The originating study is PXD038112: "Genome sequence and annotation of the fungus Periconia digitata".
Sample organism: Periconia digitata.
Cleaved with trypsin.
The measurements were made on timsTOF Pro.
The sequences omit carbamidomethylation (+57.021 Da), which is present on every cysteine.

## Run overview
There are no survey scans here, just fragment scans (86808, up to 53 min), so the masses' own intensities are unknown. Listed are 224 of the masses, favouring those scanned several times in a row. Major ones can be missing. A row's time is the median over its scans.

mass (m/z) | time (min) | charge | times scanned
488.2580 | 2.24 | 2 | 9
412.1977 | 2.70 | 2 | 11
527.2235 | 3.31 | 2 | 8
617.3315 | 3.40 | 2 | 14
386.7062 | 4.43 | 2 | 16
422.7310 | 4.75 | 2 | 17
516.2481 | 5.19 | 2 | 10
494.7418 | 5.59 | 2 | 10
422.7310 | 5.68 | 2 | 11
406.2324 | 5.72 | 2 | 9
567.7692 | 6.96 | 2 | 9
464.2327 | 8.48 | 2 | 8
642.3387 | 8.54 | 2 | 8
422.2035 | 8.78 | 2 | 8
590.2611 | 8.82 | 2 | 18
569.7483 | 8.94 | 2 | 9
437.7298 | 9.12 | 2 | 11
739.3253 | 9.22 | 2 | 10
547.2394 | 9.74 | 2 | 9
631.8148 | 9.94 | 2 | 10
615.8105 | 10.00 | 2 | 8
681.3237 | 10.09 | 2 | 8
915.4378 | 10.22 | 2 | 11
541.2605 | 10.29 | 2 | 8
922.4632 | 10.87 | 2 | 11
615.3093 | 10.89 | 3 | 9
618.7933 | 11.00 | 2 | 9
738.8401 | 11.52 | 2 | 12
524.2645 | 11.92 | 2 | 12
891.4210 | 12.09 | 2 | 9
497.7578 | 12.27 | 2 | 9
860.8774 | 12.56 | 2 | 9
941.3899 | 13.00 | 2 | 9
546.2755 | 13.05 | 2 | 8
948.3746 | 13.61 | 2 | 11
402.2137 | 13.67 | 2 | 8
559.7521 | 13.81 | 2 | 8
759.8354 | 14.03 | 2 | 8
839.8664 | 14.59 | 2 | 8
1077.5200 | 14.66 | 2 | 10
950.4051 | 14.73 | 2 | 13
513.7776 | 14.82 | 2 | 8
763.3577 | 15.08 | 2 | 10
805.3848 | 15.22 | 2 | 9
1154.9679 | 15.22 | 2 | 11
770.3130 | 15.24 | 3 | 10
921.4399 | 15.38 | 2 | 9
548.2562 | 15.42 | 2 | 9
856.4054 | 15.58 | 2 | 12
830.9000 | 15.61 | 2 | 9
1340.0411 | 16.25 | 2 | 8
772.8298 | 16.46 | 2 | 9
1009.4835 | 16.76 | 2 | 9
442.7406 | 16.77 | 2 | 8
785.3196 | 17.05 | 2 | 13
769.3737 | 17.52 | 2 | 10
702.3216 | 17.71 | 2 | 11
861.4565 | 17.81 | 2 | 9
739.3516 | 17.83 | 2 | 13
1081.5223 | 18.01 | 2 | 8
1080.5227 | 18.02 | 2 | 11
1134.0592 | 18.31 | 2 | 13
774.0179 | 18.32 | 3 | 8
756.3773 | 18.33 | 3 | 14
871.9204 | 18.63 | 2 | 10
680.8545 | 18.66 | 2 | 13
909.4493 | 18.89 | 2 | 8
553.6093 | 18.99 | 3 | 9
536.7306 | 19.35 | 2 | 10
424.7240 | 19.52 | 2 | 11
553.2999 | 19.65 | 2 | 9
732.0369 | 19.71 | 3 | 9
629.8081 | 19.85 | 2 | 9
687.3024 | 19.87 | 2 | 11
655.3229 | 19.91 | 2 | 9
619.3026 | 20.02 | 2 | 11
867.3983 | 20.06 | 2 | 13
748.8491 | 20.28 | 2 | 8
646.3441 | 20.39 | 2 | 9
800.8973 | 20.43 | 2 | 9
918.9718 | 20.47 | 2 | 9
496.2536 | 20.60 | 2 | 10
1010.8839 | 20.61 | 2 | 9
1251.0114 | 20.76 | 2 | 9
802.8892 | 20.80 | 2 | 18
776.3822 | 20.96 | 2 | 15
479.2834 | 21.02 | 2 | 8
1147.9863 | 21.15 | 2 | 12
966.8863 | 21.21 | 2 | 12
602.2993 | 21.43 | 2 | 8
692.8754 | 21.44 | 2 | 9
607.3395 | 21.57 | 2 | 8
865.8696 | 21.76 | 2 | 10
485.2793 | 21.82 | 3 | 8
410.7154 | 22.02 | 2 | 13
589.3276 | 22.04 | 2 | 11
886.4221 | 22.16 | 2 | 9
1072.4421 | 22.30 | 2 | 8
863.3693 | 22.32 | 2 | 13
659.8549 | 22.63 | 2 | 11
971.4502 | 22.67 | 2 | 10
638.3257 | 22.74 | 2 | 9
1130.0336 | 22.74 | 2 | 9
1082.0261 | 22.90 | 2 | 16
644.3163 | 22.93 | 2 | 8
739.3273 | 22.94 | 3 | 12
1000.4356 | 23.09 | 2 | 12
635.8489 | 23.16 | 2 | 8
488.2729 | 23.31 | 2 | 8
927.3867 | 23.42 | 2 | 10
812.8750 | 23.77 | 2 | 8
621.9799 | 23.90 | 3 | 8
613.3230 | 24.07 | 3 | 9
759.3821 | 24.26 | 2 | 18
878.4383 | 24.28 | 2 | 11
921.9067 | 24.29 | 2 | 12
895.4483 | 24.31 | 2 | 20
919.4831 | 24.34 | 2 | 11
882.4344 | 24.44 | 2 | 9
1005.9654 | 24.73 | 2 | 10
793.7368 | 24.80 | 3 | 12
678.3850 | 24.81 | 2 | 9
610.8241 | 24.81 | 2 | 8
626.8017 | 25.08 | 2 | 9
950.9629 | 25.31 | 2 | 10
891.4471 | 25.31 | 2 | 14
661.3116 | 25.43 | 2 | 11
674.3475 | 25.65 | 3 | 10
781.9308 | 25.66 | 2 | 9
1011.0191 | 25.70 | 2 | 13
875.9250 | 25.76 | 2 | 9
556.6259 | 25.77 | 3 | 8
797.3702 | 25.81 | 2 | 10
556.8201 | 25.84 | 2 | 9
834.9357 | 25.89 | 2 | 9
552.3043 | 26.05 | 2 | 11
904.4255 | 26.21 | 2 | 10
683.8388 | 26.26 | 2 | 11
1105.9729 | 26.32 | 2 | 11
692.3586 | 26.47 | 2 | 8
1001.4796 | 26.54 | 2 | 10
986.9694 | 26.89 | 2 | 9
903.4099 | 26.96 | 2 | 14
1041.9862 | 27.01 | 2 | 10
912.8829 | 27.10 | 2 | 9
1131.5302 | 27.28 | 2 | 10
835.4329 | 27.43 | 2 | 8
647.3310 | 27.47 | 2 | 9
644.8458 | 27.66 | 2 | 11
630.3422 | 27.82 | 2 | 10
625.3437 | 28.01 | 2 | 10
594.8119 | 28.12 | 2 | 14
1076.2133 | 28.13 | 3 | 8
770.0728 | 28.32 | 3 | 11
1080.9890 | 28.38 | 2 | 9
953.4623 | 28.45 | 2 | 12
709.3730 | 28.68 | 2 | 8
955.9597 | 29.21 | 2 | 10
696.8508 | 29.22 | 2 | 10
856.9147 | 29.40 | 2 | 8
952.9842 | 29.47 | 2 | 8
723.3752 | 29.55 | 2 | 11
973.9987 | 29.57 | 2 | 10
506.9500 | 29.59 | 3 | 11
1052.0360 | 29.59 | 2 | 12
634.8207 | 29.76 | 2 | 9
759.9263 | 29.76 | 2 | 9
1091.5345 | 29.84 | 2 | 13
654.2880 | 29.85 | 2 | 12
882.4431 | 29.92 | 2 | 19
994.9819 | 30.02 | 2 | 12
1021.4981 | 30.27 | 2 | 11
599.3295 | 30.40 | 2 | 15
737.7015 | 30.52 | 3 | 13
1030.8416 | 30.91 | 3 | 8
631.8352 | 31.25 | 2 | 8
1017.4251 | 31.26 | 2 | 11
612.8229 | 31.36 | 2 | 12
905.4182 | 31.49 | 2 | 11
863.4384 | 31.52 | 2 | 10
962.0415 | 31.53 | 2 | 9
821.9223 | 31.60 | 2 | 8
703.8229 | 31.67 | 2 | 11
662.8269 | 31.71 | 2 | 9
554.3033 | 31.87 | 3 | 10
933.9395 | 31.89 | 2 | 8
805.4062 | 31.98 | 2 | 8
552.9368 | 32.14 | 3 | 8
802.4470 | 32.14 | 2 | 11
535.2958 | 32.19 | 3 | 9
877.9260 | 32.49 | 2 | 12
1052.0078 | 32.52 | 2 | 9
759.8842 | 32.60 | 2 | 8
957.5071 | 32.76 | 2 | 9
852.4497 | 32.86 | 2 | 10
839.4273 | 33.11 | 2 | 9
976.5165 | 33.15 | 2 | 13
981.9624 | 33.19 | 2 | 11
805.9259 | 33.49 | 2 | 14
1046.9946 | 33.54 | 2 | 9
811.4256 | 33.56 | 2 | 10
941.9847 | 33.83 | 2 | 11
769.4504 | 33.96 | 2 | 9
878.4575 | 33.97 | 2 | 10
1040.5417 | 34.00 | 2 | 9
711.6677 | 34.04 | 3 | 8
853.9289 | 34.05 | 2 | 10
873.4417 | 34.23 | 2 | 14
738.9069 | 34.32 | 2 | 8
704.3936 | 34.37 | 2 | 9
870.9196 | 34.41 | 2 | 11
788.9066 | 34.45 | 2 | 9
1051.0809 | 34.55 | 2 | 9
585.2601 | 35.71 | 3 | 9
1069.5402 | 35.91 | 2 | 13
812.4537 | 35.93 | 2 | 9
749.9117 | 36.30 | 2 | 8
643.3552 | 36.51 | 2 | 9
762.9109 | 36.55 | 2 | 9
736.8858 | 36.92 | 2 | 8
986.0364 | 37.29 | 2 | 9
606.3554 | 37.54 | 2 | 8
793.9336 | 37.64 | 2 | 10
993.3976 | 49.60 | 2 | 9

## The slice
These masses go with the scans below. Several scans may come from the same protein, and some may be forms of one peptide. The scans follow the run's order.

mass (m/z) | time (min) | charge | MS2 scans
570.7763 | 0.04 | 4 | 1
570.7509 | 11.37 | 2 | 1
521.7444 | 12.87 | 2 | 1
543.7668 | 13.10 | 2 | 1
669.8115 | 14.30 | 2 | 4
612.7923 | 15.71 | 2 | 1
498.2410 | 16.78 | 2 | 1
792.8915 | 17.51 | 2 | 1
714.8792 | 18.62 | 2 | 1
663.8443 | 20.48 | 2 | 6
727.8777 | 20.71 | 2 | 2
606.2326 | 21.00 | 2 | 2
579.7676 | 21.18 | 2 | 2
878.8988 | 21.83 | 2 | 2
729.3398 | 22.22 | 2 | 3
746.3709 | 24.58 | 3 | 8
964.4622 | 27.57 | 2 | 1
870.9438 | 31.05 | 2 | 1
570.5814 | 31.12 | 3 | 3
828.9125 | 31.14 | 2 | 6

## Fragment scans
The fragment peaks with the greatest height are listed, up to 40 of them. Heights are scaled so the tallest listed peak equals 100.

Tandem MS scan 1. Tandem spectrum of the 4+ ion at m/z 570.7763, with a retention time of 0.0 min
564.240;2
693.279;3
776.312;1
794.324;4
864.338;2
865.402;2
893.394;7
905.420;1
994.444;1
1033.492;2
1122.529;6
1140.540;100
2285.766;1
Annotation: no ion series assigned
Leading candidate: unknown

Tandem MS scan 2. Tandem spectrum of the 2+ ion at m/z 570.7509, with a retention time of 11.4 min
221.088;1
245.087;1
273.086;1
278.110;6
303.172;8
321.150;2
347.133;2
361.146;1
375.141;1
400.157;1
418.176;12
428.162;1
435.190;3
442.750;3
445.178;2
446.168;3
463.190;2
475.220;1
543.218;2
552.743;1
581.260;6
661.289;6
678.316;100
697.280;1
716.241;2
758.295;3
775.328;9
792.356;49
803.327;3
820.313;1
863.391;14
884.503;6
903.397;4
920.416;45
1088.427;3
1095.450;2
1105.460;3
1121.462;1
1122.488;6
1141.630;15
Annotation: 303.172 (y2), 581.260 (y4), 678.316 (y5), 792.356 (y6), 863.391 (y7), 920.416 (y8), 221.088 (b2), 278.110 (b3), 463.190 (b5), 661.289 (y5-NH3), 775.328 (y6-NH3), 903.397 (y8-NH3), 445.178 (b5-H2O), 446.168 (b5-NH3), 543.218 (b6-NH3), 820.313 (b8-H2O)
Leading candidate: GYGANPYDQR
Assignment confidence: 99%
Next best: none in contention

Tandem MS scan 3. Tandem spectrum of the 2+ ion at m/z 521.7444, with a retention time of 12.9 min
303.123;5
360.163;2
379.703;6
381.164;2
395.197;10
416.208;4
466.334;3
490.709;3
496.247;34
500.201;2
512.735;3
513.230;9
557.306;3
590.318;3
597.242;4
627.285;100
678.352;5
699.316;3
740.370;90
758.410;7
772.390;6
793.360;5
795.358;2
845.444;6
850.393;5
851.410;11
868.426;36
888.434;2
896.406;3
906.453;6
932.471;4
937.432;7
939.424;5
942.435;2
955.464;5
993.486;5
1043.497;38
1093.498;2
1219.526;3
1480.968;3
Annotation: 395.197 (y3), 496.247 (y4), 627.285 (y5), 740.370 (y6), 868.426 (y7), 955.464 (y8), 303.123 (b3), 416.208 (b4), 851.410 (y7-NH3), 513.230 (parent-NH3²⁺)
Leading candidate: SSQIMTGYR
Assignment confidence: 99%
Next best: none in contention

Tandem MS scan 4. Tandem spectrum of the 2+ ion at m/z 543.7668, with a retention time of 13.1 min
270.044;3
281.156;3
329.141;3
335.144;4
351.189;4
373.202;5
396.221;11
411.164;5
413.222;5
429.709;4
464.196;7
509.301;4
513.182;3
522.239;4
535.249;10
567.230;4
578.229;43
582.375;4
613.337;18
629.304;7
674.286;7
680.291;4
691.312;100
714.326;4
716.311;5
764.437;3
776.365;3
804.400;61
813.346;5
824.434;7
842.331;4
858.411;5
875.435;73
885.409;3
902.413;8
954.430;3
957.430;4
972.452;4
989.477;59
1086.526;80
Annotation: 335.144 (y2), 464.196 (y3), 578.229 (y4), 691.312 (y5), 804.400 (y6), 875.435 (y7), 989.477 (y8), 396.221 (b4), 509.301 (b5), 674.286 (y5-NH3), 858.411 (y7-NH3), 429.709 (y7-NH3²⁺), 972.452 (y8-NH3), 535.249 (parent-NH3²⁺), 1086.526 (parent)
Leading candidate: PNAILNECR
Assignment confidence: 99%
Next best: none in contention

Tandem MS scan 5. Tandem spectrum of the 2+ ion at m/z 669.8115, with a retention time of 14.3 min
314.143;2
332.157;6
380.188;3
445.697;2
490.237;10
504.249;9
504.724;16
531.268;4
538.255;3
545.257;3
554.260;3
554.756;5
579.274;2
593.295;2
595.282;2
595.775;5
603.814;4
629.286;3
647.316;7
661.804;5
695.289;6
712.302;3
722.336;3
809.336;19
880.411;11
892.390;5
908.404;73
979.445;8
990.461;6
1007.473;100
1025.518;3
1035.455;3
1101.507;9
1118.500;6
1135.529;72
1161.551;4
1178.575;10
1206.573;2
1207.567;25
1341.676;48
Annotation: 332.157 (y3), 695.289 (b6), 809.336 (b7), 908.404 (b8), 1007.473 (b9), 504.249 (b9²⁺), 1135.529 (b10), 1206.573 (b11), 314.143 (y3-H2O), 445.697 (b8-H2O²⁺), 990.461 (b9-NH3), 1118.500 (b10-NH3), 595.282 (b11-NH3²⁺), 880.411 (a8), 1178.575 (a11), 380.188 (internal-EIH)
Leading candidate: GEEIHENVVQAN
Assignment confidence: 99%
Next best: none in contention

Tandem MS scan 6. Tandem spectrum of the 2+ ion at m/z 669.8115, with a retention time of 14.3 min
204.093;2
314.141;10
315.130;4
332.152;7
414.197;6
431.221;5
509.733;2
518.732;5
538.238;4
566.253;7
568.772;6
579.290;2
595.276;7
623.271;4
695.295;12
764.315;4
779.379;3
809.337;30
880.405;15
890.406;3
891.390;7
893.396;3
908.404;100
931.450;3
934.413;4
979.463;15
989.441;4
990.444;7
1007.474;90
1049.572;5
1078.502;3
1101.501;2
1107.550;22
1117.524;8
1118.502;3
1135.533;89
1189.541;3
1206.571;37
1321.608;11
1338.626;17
Same precursor as scan 5 and at about the same time. The peaks in common include that scan's b6, b7, b8, b9, b10, b11 and y3.
Annotation: 332.152 (y3), 431.221 (y4), 566.253 (b5), 695.295 (b6), 809.337 (b7), 908.404 (b8), 1007.474 (b9), 1135.533 (b10), 1206.571 (b11), 314.141 (y3-H2O), 315.130 (y3-NH3), 414.197 (y4-NH3), 893.396 (y8-NH3), 990.444 (b9-NH3), 1117.524 (b10-H2O), 1118.502 (b10-NH3), 1189.541 (b11-NH3), 595.276 (b11-NH3²⁺), 880.405 (a8), 1338.626 (parent)
Leading candidate: GEEIHENVVQAN
Assignment confidence: 99%
Next best: none in contention

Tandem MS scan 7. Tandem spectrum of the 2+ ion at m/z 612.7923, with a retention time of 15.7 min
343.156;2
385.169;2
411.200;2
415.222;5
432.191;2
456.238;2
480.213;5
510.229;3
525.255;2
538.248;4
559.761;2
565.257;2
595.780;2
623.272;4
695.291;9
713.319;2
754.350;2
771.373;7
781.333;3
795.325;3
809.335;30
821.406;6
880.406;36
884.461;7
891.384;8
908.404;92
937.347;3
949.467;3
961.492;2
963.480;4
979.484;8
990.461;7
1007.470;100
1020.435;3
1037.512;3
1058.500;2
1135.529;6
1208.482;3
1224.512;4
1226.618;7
Compared with scan 5, the neutral mass is about 114.04 Da lighter. The peaks in common include scan 5's b6, b7, b8, b9 and b10.
Annotation: 695.291 (b6), 809.335 (b7), 908.404 (b8), 1007.470 (b9), 1135.529 (b10), 891.384 (b8-NH3), 880.406 (a8), 343.156 (internal-ENV), 480.213 (internal-HENV)
Leading candidate: GEEIHENVVQA
Assignment confidence: 95%
Next best: none in contention

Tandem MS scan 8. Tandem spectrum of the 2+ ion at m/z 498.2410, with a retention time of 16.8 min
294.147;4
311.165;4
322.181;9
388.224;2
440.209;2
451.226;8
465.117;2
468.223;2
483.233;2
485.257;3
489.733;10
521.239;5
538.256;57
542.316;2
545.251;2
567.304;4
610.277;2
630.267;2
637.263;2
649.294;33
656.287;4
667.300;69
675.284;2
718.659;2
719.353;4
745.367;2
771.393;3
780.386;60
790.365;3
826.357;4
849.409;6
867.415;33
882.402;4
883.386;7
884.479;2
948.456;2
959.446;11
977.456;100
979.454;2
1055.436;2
Annotation: 322.181 (y2), 451.226 (y3), 538.256 (y4), 667.300 (y5), 780.386 (y6), 867.415 (y7), 545.251 (b5), 521.239 (y4-NH3), 649.294 (y5-H2O), 849.409 (y7-H2O), 311.165 (b3-H2O), 440.209 (b4-H2O), 656.287 (b6-H2O), 489.733 (parent-NH3²⁺)
Leading candidate: QSLESEFR
Assignment confidence: 99%
Next best: none in contention

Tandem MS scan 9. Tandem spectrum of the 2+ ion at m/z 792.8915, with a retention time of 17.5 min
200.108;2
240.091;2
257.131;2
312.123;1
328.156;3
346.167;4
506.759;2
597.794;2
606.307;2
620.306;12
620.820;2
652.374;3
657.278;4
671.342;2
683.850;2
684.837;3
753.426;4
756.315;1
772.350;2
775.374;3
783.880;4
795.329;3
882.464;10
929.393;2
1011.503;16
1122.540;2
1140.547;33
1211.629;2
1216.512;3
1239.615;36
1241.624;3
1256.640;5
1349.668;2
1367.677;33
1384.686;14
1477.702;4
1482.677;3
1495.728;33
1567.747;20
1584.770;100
Annotation: 346.167 (y3), 1216.512 (y11), 652.374 (b6), 753.426 (b7), 882.464 (b8), 1011.503 (b9), 1140.547 (b10), 1239.615 (b11), 620.306 (b11²⁺), 1367.677 (b12), 1495.728 (b13), 1122.540 (b10-H2O), 1349.668 (b12-H2O), 1477.702 (b13-H2O), 783.880 (parent-H2O²⁺), 1584.770 (parent)
Leading candidate: IVRPDATEEEVQQA
Assignment confidence: 99%
Next best: none in contention

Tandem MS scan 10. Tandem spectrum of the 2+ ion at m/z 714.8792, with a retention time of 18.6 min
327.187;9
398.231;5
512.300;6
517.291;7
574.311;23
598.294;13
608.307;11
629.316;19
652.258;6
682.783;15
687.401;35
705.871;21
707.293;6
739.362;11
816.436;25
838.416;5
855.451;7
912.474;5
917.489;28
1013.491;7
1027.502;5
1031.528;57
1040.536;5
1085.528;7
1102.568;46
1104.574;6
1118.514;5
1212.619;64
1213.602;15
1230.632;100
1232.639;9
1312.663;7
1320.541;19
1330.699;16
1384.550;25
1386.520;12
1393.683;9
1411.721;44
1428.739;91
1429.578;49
Annotation: 517.291 (y5), 574.311 (y6), 687.401 (y7), 816.436 (y8), 917.489 (y9), 1031.528 (y10), 1102.568 (y11), 1230.632 (y12), 398.231 (b4), 855.451 (b8), 912.474 (b9), 1040.536 (b11), 1085.528 (y11-NH3), 1212.619 (y12-H2O), 1213.602 (y12-NH3), 1312.663 (y13-NH3), 838.416 (b8-NH3), 705.871 (parent-H2O²⁺)
Leading candidate: VVQANTEIGGAIEK
Assignment confidence: 99%
Next best: none in contention

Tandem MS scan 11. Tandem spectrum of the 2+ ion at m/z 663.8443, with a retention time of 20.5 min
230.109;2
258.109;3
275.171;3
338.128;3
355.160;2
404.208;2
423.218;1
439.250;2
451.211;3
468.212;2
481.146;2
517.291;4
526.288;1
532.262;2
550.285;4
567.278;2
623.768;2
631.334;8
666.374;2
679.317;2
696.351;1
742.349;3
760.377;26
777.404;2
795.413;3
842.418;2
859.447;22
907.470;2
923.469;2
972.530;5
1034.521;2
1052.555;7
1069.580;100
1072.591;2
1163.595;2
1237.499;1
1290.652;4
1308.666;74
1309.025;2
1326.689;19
Annotation: 275.171 (y2), 404.208 (y3), 517.291 (y4), 631.334 (y5), 760.377 (y6), 859.447 (y7), 972.530 (y8), 1069.580 (y9), 258.109 (b2), 355.160 (b3), 696.351 (b6), 923.469 (b8), 842.418 (y7-NH3), 1052.555 (y9-NH3), 526.288 (y9-H2O²⁺), 338.128 (b3-NH3), 451.211 (b4-NH3), 550.285 (b5-NH3), 679.317 (b6-NH3), 1034.521 (b9-H2O), 230.109 (a2), 439.250 (internal-EPLV), 666.374 (internal-PLVENI)
Leading candidate: QEPLVENIEQK
Assignment confidence: 99%
Next best: none in contention

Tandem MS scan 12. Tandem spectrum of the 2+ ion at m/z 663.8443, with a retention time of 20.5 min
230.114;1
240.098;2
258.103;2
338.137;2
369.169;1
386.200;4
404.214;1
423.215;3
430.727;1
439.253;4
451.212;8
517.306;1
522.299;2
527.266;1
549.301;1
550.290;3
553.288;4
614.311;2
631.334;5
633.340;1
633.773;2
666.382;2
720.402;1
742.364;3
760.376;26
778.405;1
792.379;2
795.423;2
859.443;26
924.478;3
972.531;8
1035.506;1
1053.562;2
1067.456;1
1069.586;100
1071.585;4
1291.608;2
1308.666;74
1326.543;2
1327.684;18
Same precursor as scan 11 and at about the same time. The peaks in common include scan 11's b2, y3, y5, y6, y7, y8 and y9.
Annotation: 404.214 (y3), 517.306 (y4), 631.334 (y5), 760.376 (y6), 859.443 (y7), 972.531 (y8), 1069.586 (y9), 258.103 (b2), 386.200 (y3-H2O), 614.311 (y5-NH3), 742.364 (y6-H2O), 240.098 (b2-H2O), 338.137 (b3-NH3), 451.212 (b4-NH3), 549.301 (b5-H2O), 550.290 (b5-NH3), 792.379 (b7-H2O), 1035.506 (b9-NH3), 230.114 (a2), 439.253 (internal-EPLV), 666.382 (internal-PLVENI)
Leading candidate: QEPLVENIEQK
Assignment confidence: 99%
Next best: none in contention

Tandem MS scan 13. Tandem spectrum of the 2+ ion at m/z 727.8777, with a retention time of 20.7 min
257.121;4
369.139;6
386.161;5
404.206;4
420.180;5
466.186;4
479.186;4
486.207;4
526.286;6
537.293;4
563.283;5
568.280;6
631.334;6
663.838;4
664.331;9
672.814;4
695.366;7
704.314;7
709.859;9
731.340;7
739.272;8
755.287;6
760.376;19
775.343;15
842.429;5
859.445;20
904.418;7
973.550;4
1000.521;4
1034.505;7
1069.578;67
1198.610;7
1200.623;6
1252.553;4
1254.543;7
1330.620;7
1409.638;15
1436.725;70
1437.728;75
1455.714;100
Relative to scan 11, the neutral mass is about 128.07 Da heavier. The peaks in common include scan 11's y3, y5, y6, y7 and y9.
Annotation: 404.206 (y3), 631.334 (y5), 760.376 (y6), 859.445 (y7), 1069.578 (y9), 1198.610 (y10), 663.838 (y11²⁺), 257.121 (b2), 386.161 (b3), 695.366 (b6), 842.429 (y7-NH3), 526.286 (y9-H2O²⁺), 369.139 (b3-NH3), 466.186 (b4-NH3), 1034.505 (b9-NH3)
Leading candidate: QQEPLVENIEQK
Assignment confidence: 99%
Next best: none in contention

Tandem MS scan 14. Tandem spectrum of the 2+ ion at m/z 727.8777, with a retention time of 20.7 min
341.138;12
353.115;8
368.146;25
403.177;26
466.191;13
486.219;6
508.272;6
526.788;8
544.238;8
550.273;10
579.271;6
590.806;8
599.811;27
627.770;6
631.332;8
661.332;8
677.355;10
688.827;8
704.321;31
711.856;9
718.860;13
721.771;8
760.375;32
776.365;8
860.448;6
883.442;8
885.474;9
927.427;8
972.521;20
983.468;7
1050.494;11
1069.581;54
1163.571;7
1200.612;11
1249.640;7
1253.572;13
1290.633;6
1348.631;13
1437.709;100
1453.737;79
The same precursor as scan 13 and at about the same time. Shared peaks include that scan's y5, y6 and y9.
Annotation: 631.332 (y5), 760.375 (y6), 972.521 (y8), 1069.581 (y9), 599.811 (y10²⁺), 590.806 (y10-H2O²⁺), 466.191 (b4-NH3), 579.271 (b5-NH3), 677.355 (b6-H2O), 718.860 (parent-H2O²⁺)
Leading candidate: QQEPLVENIEQK
Assignment confidence: 90%
Next best: none in contention

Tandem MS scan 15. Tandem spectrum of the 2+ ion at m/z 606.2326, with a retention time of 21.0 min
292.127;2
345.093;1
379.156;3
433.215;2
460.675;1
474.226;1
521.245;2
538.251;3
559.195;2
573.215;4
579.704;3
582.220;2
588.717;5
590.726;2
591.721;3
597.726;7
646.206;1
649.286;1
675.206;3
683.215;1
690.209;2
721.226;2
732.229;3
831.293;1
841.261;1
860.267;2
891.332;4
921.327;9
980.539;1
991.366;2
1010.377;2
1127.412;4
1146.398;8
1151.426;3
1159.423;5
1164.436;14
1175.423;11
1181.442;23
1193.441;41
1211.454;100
Annotation: no ion series assigned
Leading candidate: no reliable match

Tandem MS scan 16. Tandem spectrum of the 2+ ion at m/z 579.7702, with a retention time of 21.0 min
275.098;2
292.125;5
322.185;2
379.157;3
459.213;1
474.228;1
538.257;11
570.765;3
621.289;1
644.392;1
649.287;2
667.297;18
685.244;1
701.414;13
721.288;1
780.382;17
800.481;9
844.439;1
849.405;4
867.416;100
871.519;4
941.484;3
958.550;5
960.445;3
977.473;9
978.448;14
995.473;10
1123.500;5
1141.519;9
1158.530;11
Compared with scan 8, this peptide measures about 163.06 Da heavier. Recurring here: scan 8's y2, y4, y5, y6 and y7.
Annotation: 322.185 (y2), 538.257 (y4), 667.297 (y5), 780.382 (y6), 867.416 (y7), 995.473 (y8), 292.125 (b2), 379.157 (b3), 621.289 (b5), 649.287 (y5-H2O), 849.405 (y7-H2O), 977.473 (y8-H2O), 978.448 (y8-NH3), 275.098 (b2-NH3), 474.228 (b4-H2O), 570.765 (parent-H2O²⁺), 1158.530 (parent)
Leading candidate: YQSLESEFR
Assignment confidence: 99%
Next best: none in contention
Probably mixed in: SNSAVGLELAAK, 2+, precursor 580.32. Ions: 459.213 (b5), 644.392 (y6), 701.414 (y7), 800.481 (y8), 871.519 (y9), 958.550 (y10)

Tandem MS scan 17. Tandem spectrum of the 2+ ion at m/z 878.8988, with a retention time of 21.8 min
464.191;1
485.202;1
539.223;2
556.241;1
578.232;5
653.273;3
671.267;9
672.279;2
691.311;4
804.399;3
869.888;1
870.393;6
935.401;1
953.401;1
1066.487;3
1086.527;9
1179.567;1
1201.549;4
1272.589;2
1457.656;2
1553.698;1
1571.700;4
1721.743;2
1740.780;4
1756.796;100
Relative to scan 4, the neutral mass is about 670.26 Da heavier. Shared peaks include scan 4's y3, y4, y5 and y6. Shifted by that mass: scan 4's b4 to 1066.487 (b12 here), b5 to 1179.567 (b13 here).
Annotation: 464.191 (y3), 578.232 (y4), 691.311 (y5), 804.399 (y6), 1086.527 (y9), 1201.549 (y10), 1272.589 (y11), 1457.656 (y14), 1571.700 (y15), 485.202 (b6), 556.241 (b7), 671.267 (b8), 953.401 (b11), 1066.487 (b12), 1179.567 (b13), 1553.698 (y15-H2O), 539.223 (b7-NH3), 935.401 (b11-H2O), 869.888 (parent-H2O²⁺), 870.393 (parent-NH3²⁺), 1756.796 (parent)
Leading candidate: GQNGGAADPNAILNECR
Assignment confidence: 99%
Next best: none in contention

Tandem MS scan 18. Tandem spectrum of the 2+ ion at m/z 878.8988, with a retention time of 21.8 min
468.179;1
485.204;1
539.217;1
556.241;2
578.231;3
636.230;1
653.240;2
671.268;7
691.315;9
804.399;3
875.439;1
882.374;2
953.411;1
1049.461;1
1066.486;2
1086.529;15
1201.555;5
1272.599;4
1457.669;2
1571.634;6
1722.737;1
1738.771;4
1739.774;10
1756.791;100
Same precursor as scan 17 and at about the same time. Recurring here: scan 17's b12, y4, y5, y6, y9, y10, y11 and y14.
Annotation: 578.231 (y4), 691.315 (y5), 804.399 (y6), 875.439 (y7), 1086.529 (y9), 1201.555 (y10), 1272.599 (y11), 1457.669 (y14), 485.204 (b6), 556.241 (b7), 671.268 (b8), 882.374 (b10), 953.411 (b11), 1066.486 (b12), 468.179 (b6-NH3), 539.217 (b7-NH3), 1049.461 (b12-NH3), 1756.791 (parent)
Leading candidate: GQNGGAADPNAILNECR
Assignment confidence: 99%
Next best: none in contention

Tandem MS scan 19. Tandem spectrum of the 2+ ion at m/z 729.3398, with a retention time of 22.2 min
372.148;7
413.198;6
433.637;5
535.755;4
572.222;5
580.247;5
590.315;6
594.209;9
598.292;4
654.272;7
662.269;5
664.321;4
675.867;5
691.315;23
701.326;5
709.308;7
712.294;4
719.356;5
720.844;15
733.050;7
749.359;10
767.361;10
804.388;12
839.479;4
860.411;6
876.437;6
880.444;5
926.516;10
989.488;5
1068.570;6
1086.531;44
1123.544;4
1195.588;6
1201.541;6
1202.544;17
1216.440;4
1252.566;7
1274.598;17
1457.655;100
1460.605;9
Relative to scan 17, the neutral mass is about 299.12 Da lighter. Shared peaks include scan 17's y5, y6, y9 and y10. Shifted by that mass: scan 17's b8 to 372.148 (b5 here), b11 to 654.272 (b8 here), b12 to 767.361 (b9 here), b13 to 880.444 (b10 here).
Annotation: 691.315 (y5), 804.388 (y6), 989.488 (y8), 1086.531 (y9), 1201.541 (y10), 372.148 (b5), 654.272 (b8), 767.361 (b9), 880.444 (b10), 1123.544 (b12), 749.359 (b9-H2O), 720.844 (parent-NH3²⁺)
Leading candidate: GGAADPNAILNECR
Assignment confidence: 99%
Next best: none in contention

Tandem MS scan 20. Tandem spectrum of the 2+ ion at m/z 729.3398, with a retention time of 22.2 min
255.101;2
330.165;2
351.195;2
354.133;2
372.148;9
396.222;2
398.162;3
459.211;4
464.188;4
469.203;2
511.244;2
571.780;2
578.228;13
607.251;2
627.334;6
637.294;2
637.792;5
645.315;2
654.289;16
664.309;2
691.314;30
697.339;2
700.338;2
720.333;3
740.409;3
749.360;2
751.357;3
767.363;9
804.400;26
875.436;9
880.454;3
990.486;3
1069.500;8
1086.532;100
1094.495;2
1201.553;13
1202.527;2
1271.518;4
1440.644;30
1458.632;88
The same precursor as scan 19 and at about the same time. The peaks in common include that scan's b5, b9, b10, y5, y6, y9 and y10.
Annotation: 464.188 (y3), 578.228 (y4), 691.314 (y5), 804.400 (y6), 875.436 (y7), 1086.532 (y9), 1201.553 (y10), 372.148 (b5), 469.203 (b6), 654.289 (b8), 767.363 (b9), 880.454 (b10), 1069.500 (y9-NH3), 354.133 (b5-H2O), 749.360 (b9-H2O), 720.333 (parent-H2O²⁺), 396.222 (internal-PNAI), 398.162 (internal-ADPN)
Leading candidate: GGAADPNAILNECR
Assignment confidence: 99%
Next best: none in contention

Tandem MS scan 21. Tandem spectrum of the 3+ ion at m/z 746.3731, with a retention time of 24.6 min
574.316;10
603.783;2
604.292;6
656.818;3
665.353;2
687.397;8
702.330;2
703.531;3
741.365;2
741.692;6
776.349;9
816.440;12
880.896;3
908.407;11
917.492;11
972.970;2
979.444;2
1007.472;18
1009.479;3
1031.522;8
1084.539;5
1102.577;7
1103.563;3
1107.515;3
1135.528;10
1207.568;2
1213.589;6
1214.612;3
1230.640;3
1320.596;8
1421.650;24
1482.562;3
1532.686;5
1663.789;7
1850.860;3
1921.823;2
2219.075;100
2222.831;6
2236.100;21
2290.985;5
Against scan 10, this peptide measures about 808.35 Da heavier. Recurring here: that scan's y6, y7, y8, y9, y10, y11 and y12. Moved by the same mass: that scan's b8 to 1663.789 (b15 here).
Annotation: 574.316 (y6), 687.397 (y7), 816.440 (y8), 917.492 (y9), 1031.522 (y10), 1102.577 (y11), 1230.640 (y12), 665.353 (y13²⁺), 908.407 (b8), 1007.472 (b9), 1135.528 (b10), 603.783 (b11²⁺), 1320.596 (b12), 1421.650 (b13), 1663.789 (b15), 1084.539 (y11-H2O), 1213.589 (y12-NH3), 702.330 (b13-H2O²⁺), 1532.686 (b14-H2O), 880.896 (b17-NH3²⁺), 972.970 (b19-NH3²⁺)
Leading candidate: GEEIHENVVQANTEIGGAIEK
Assignment confidence: 90%
Next best: none in contention

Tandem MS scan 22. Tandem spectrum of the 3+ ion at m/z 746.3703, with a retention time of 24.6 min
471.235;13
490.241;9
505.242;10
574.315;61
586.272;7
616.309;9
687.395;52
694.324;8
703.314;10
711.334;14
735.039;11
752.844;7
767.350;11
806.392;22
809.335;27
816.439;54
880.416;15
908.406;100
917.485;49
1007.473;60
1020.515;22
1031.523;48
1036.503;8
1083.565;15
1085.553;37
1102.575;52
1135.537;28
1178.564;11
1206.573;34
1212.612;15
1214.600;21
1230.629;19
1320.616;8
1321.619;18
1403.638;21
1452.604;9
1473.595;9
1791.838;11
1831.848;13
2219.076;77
The same precursor as scan 21 and at about the same time. Recurring here: scan 21's b12, y6, y7, y8, y9, y10, y11 and y12.
Annotation: 574.315 (y6), 687.395 (y7), 816.439 (y8), 917.485 (y9), 1031.523 (y10), 1102.575 (y11), 1230.629 (y12), 809.335 (b7), 908.406 (b8), 1007.473 (b9), 1135.537 (b10), 1206.573 (b11), 1320.616 (b12), 711.334 (b13²⁺), 1085.553 (y11-NH3), 1212.612 (y12-H2O), 1403.638 (b13-H2O), 767.350 (b14-NH3²⁺), 880.416 (b17-H2O²⁺), 1831.848 (b18-NH3)
Leading candidate: GEEIHENVVQANTEIGGAIEK
Assignment confidence: 90%
Next best: none in contention

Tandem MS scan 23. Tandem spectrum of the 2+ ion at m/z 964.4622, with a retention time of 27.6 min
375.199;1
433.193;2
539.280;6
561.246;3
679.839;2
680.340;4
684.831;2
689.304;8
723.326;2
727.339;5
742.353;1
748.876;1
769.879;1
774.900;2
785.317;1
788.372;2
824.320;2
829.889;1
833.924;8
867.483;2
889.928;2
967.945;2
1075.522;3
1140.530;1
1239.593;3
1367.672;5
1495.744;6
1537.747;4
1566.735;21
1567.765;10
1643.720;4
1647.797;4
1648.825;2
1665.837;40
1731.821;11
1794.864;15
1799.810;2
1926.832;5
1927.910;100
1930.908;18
Compared with scan 9, this peptide measures about 343.14 Da heavier. Shared peaks include that scan's b10, b11, b12 and b13. Shifted by that mass: that scan's y3 to 689.304 (y6 here).
Annotation: 433.193 (y4), 561.246 (y5), 689.304 (y6), 788.372 (y7), 1140.530 (b10), 1239.593 (b11), 1367.672 (b12), 1495.744 (b13), 1665.837 (b15), 1794.864 (b16), 1647.797 (b15-H2O), 1648.825 (b15-NH3), 1927.910 (parent)
Leading candidate: IVRPDATEEEVQQAVED
Assignment confidence: 90%
Next best: none in contention

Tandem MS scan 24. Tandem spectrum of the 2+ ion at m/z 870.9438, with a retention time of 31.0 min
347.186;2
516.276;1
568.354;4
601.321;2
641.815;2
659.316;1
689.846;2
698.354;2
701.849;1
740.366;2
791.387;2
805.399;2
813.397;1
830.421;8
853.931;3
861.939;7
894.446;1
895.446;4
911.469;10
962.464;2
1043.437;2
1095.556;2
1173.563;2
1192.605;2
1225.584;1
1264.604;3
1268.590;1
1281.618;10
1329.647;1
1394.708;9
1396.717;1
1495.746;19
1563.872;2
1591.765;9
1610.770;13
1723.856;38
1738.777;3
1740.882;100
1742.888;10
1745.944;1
Annotation: 347.186 (y3), 830.421 (y8), 1329.647 (y12), 568.354 (b5), 911.469 (b8), 1095.556 (b10), 1281.618 (b12), 1394.708 (b13), 1495.746 (b14), 805.399 (b15²⁺), 813.397 (y8-NH3), 894.446 (b8-NH3), 1264.604 (b12-NH3), 1591.765 (b15-H2O), 861.939 (parent-H2O²⁺), 1740.882 (parent)
Leading candidate: QVLARPDMPSGEITNL
Assignment confidence: 99%
Next best: none in contention

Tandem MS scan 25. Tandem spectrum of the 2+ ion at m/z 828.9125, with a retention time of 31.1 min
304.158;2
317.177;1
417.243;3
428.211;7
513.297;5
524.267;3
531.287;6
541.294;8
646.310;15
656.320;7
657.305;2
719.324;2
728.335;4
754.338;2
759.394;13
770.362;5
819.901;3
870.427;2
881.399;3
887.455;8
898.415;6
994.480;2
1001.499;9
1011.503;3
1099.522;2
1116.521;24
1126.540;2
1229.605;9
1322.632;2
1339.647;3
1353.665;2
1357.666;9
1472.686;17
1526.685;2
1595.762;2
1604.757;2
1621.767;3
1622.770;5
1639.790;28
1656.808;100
Annotation: 304.158 (y2), 417.243 (y3), 531.287 (y4), 646.310 (y5), 759.394 (y6), 887.455 (y7), 1001.499 (y8), 1116.521 (y9), 1229.605 (y10), 1357.666 (y11), 1472.686 (y12), 428.211 (b4), 541.294 (b5), 656.320 (b6), 770.362 (b7), 898.415 (b8), 1011.503 (b9), 1126.540 (b10), 1353.665 (b12), 870.427 (y7-NH3), 1339.647 (y11-H2O), 728.335 (y12-NH3²⁺), 524.267 (b5-NH3), 881.399 (b8-NH3), 994.480 (b9-NH3), 513.297 (a5), 819.901 (parent-H2O²⁺), 1656.808 (parent)
Leading candidate: ALDQLDNQLDNLER
Assignment confidence: 99%
Next best: none in contention

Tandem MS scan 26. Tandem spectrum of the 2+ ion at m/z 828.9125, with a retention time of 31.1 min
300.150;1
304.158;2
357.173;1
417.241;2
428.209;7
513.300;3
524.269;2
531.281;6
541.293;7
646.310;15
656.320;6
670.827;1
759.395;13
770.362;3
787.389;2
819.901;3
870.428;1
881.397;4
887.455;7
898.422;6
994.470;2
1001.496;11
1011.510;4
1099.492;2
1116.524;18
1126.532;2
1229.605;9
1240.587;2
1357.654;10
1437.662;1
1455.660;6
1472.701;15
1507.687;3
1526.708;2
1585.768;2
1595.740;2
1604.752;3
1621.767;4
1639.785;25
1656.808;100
The same precursor as scan 25 and at about the same time. The peaks in common include that scan's y5, y6, y7, y8, y9, y10, y11 and y12.
Annotation: 304.158 (y2), 417.241 (y3), 531.281 (y4), 646.310 (y5), 759.395 (y6), 887.455 (y7), 1001.496 (y8), 1116.524 (y9), 1229.605 (y10), 1357.654 (y11), 1472.701 (y12), 1585.768 (y13), 300.150 (b3), 428.209 (b4), 541.293 (b5), 656.320 (b6), 770.362 (b7), 898.422 (b8), 1011.510 (b9), 1126.532 (b10), 1240.587 (b11), 870.428 (y7-NH3), 1099.492 (y9-NH3), 670.827 (y11-NH3²⁺), 1455.660 (y12-NH3), 524.269 (b5-NH3), 881.397 (b8-NH3), 994.470 (b9-NH3), 513.300 (a5), 819.901 (parent-H2O²⁺), 1656.808 (parent), 357.173 (internal-LDQ)
Leading candidate: ALDQLDNQLDNLER
Assignment confidence: 99%
Next best: none in contention

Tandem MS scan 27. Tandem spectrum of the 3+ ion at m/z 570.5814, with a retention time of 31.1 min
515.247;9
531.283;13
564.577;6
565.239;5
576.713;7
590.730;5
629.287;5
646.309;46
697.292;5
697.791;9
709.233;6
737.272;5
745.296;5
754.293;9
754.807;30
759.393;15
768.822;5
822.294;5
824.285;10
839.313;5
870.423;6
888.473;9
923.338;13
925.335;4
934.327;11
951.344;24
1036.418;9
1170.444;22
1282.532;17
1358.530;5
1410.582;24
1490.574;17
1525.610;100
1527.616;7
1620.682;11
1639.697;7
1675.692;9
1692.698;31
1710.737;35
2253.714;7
Relative to scan 25, this peptide measures about 52.91 Da heavier. Recurring here: scan 25's y4, y5 and y6. Moved by the same mass: that scan's b6 to 709.233, b8 to 951.344, y10 to 1282.532, y11 to 1410.582, y12 to 1525.610.
Annotation: 531.283 (y4), 646.309 (y5), 759.393 (y6), 1282.532 (y10), 1410.582 (y11), 1525.610 (y12), 709.233 (b6), 951.344 (b8), 629.287 (y5-NH3), 870.423 (y7-NH3), 576.713 (y9-NH3²⁺), 697.292 (y11-NH3²⁺), 754.293 (y12-H2O²⁺), 754.807 (y12-NH3²⁺), 1620.682 (y13-H2O), 934.327 (b8-NH3), 923.338 (a8), 564.577 (parent-H2O³⁺)
Leading candidate: ALDQLDNQLDNLER + an iron(III) ion in place of three protons (+52.911 Da) (site open)
Assignment confidence: 90%
Next best: none in contention

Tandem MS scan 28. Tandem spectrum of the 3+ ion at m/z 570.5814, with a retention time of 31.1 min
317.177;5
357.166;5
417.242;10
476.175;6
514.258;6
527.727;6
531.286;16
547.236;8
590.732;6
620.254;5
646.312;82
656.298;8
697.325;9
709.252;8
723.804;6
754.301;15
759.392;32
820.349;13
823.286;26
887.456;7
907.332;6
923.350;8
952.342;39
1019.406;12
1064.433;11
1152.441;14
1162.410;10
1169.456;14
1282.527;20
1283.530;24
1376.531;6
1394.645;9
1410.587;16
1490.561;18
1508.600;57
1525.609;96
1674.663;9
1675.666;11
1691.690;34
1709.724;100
Same precursor as scan 27 and at about the same time. Recurring here: that scan's y4, y5, y6, y10, y11 and y12.
Annotation: 417.242 (y3), 531.286 (y4), 646.312 (y5), 759.392 (y6), 887.456 (y7), 1169.456 (y9), 1282.527 (y10), 1410.587 (y11), 1525.609 (y12), 823.286 (b7), 1064.433 (b9), 514.258 (y4-NH3), 1508.600 (y12-NH3), 754.301 (y12-H2O²⁺), 1162.410 (b10-NH3), 1709.724 (parent), 1283.530 (y10 13C)
Leading candidate: ALDQLDNQLDNLER + an iron(III) ion in place of three protons (+52.911 Da) (site open)
Assignment confidence: 90%
Next best: none in contention

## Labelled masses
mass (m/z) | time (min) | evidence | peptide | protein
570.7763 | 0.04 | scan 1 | unassigned | -
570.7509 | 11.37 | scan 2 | GYGANPYDQR | t-SNARE coiled-coil homology domain-containing protein (A0A9W4UG63)
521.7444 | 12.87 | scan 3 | SSQIMTGYR | t-SNARE coiled-coil homology domain-containing protein (A0A9W4UG63)
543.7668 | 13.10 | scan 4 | PNAILNECR | t-SNARE coiled-coil homology domain-containing protein (A0A9W4UG63)
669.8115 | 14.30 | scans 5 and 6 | GEEIHENVVQAN | t-SNARE coiled-coil homology domain-containing protein (A0A9W4UG63)
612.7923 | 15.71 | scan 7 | GEEIHENVVQA | t-SNARE coiled-coil homology domain-containing protein (A0A9W4UG63)
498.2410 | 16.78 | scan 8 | QSLESEFR | t-SNARE coiled-coil homology domain-containing protein (A0A9W4UG63)
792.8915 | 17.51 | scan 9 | IVRPDATEEEVQQA | t-SNARE coiled-coil homology domain-containing protein (A0A9W4UG63)
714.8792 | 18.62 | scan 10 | VVQANTEIGGAIEK | t-SNARE coiled-coil homology domain-containing protein (A0A9W4UG63)
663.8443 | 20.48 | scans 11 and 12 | QEPLVENIEQK | t-SNARE coiled-coil homology domain-containing protein (A0A9W4UG63)
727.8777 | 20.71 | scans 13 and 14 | QQEPLVENIEQK | t-SNARE coiled-coil homology domain-containing protein (A0A9W4UG63)
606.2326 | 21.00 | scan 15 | unassigned | -
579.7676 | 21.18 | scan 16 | YQSLESEFR | t-SNARE coiled-coil homology domain-containing protein (A0A9W4UG63)
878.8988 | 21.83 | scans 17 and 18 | GQNGGAADPNAILNECR | t-SNARE coiled-coil homology domain-containing protein (A0A9W4UG63)
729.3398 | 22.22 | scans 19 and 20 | GGAADPNAILNECR | t-SNARE coiled-coil homology domain-containing protein (A0A9W4UG63)
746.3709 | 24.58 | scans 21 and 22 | GEEIHENVVQANTEIGGAIEK | t-SNARE coiled-coil homology domain-containing protein (A0A9W4UG63)
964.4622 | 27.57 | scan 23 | IVRPDATEEEVQQAVED | t-SNARE coiled-coil homology domain-containing protein (A0A9W4UG63)
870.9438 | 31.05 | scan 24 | QVLARPDMPSGEITNL | t-SNARE coiled-coil homology domain-containing protein (A0A9W4UG63)
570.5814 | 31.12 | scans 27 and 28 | ALDQLDNQLDNLER with an iron(III) ion in place of three protons (+52.911 Da); the site is not settled | t-SNARE coiled-coil homology domain-containing protein (A0A9W4UG63)
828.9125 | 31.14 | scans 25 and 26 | ALDQLDNQLDNLER | t-SNARE coiled-coil homology domain-containing protein (A0A9W4UG63)

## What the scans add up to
- Scans 2, 3, 4, 5, 6, 7, 8, 9, 10, 11, 12, 13, 14, 16, 17, 18, 19, 20, 21, 22, 23, 24, 25, 26, 27 and 28: 17 peptides of t-SNARE coiled-coil homology domain-containing protein (PDIGIT_LOCUS8961, A0A9W4UG63). These scans cover residues 14-23, 52-68, 73-86, 90-114, 152-160, 173-189 and 245-277 of its 319 residues.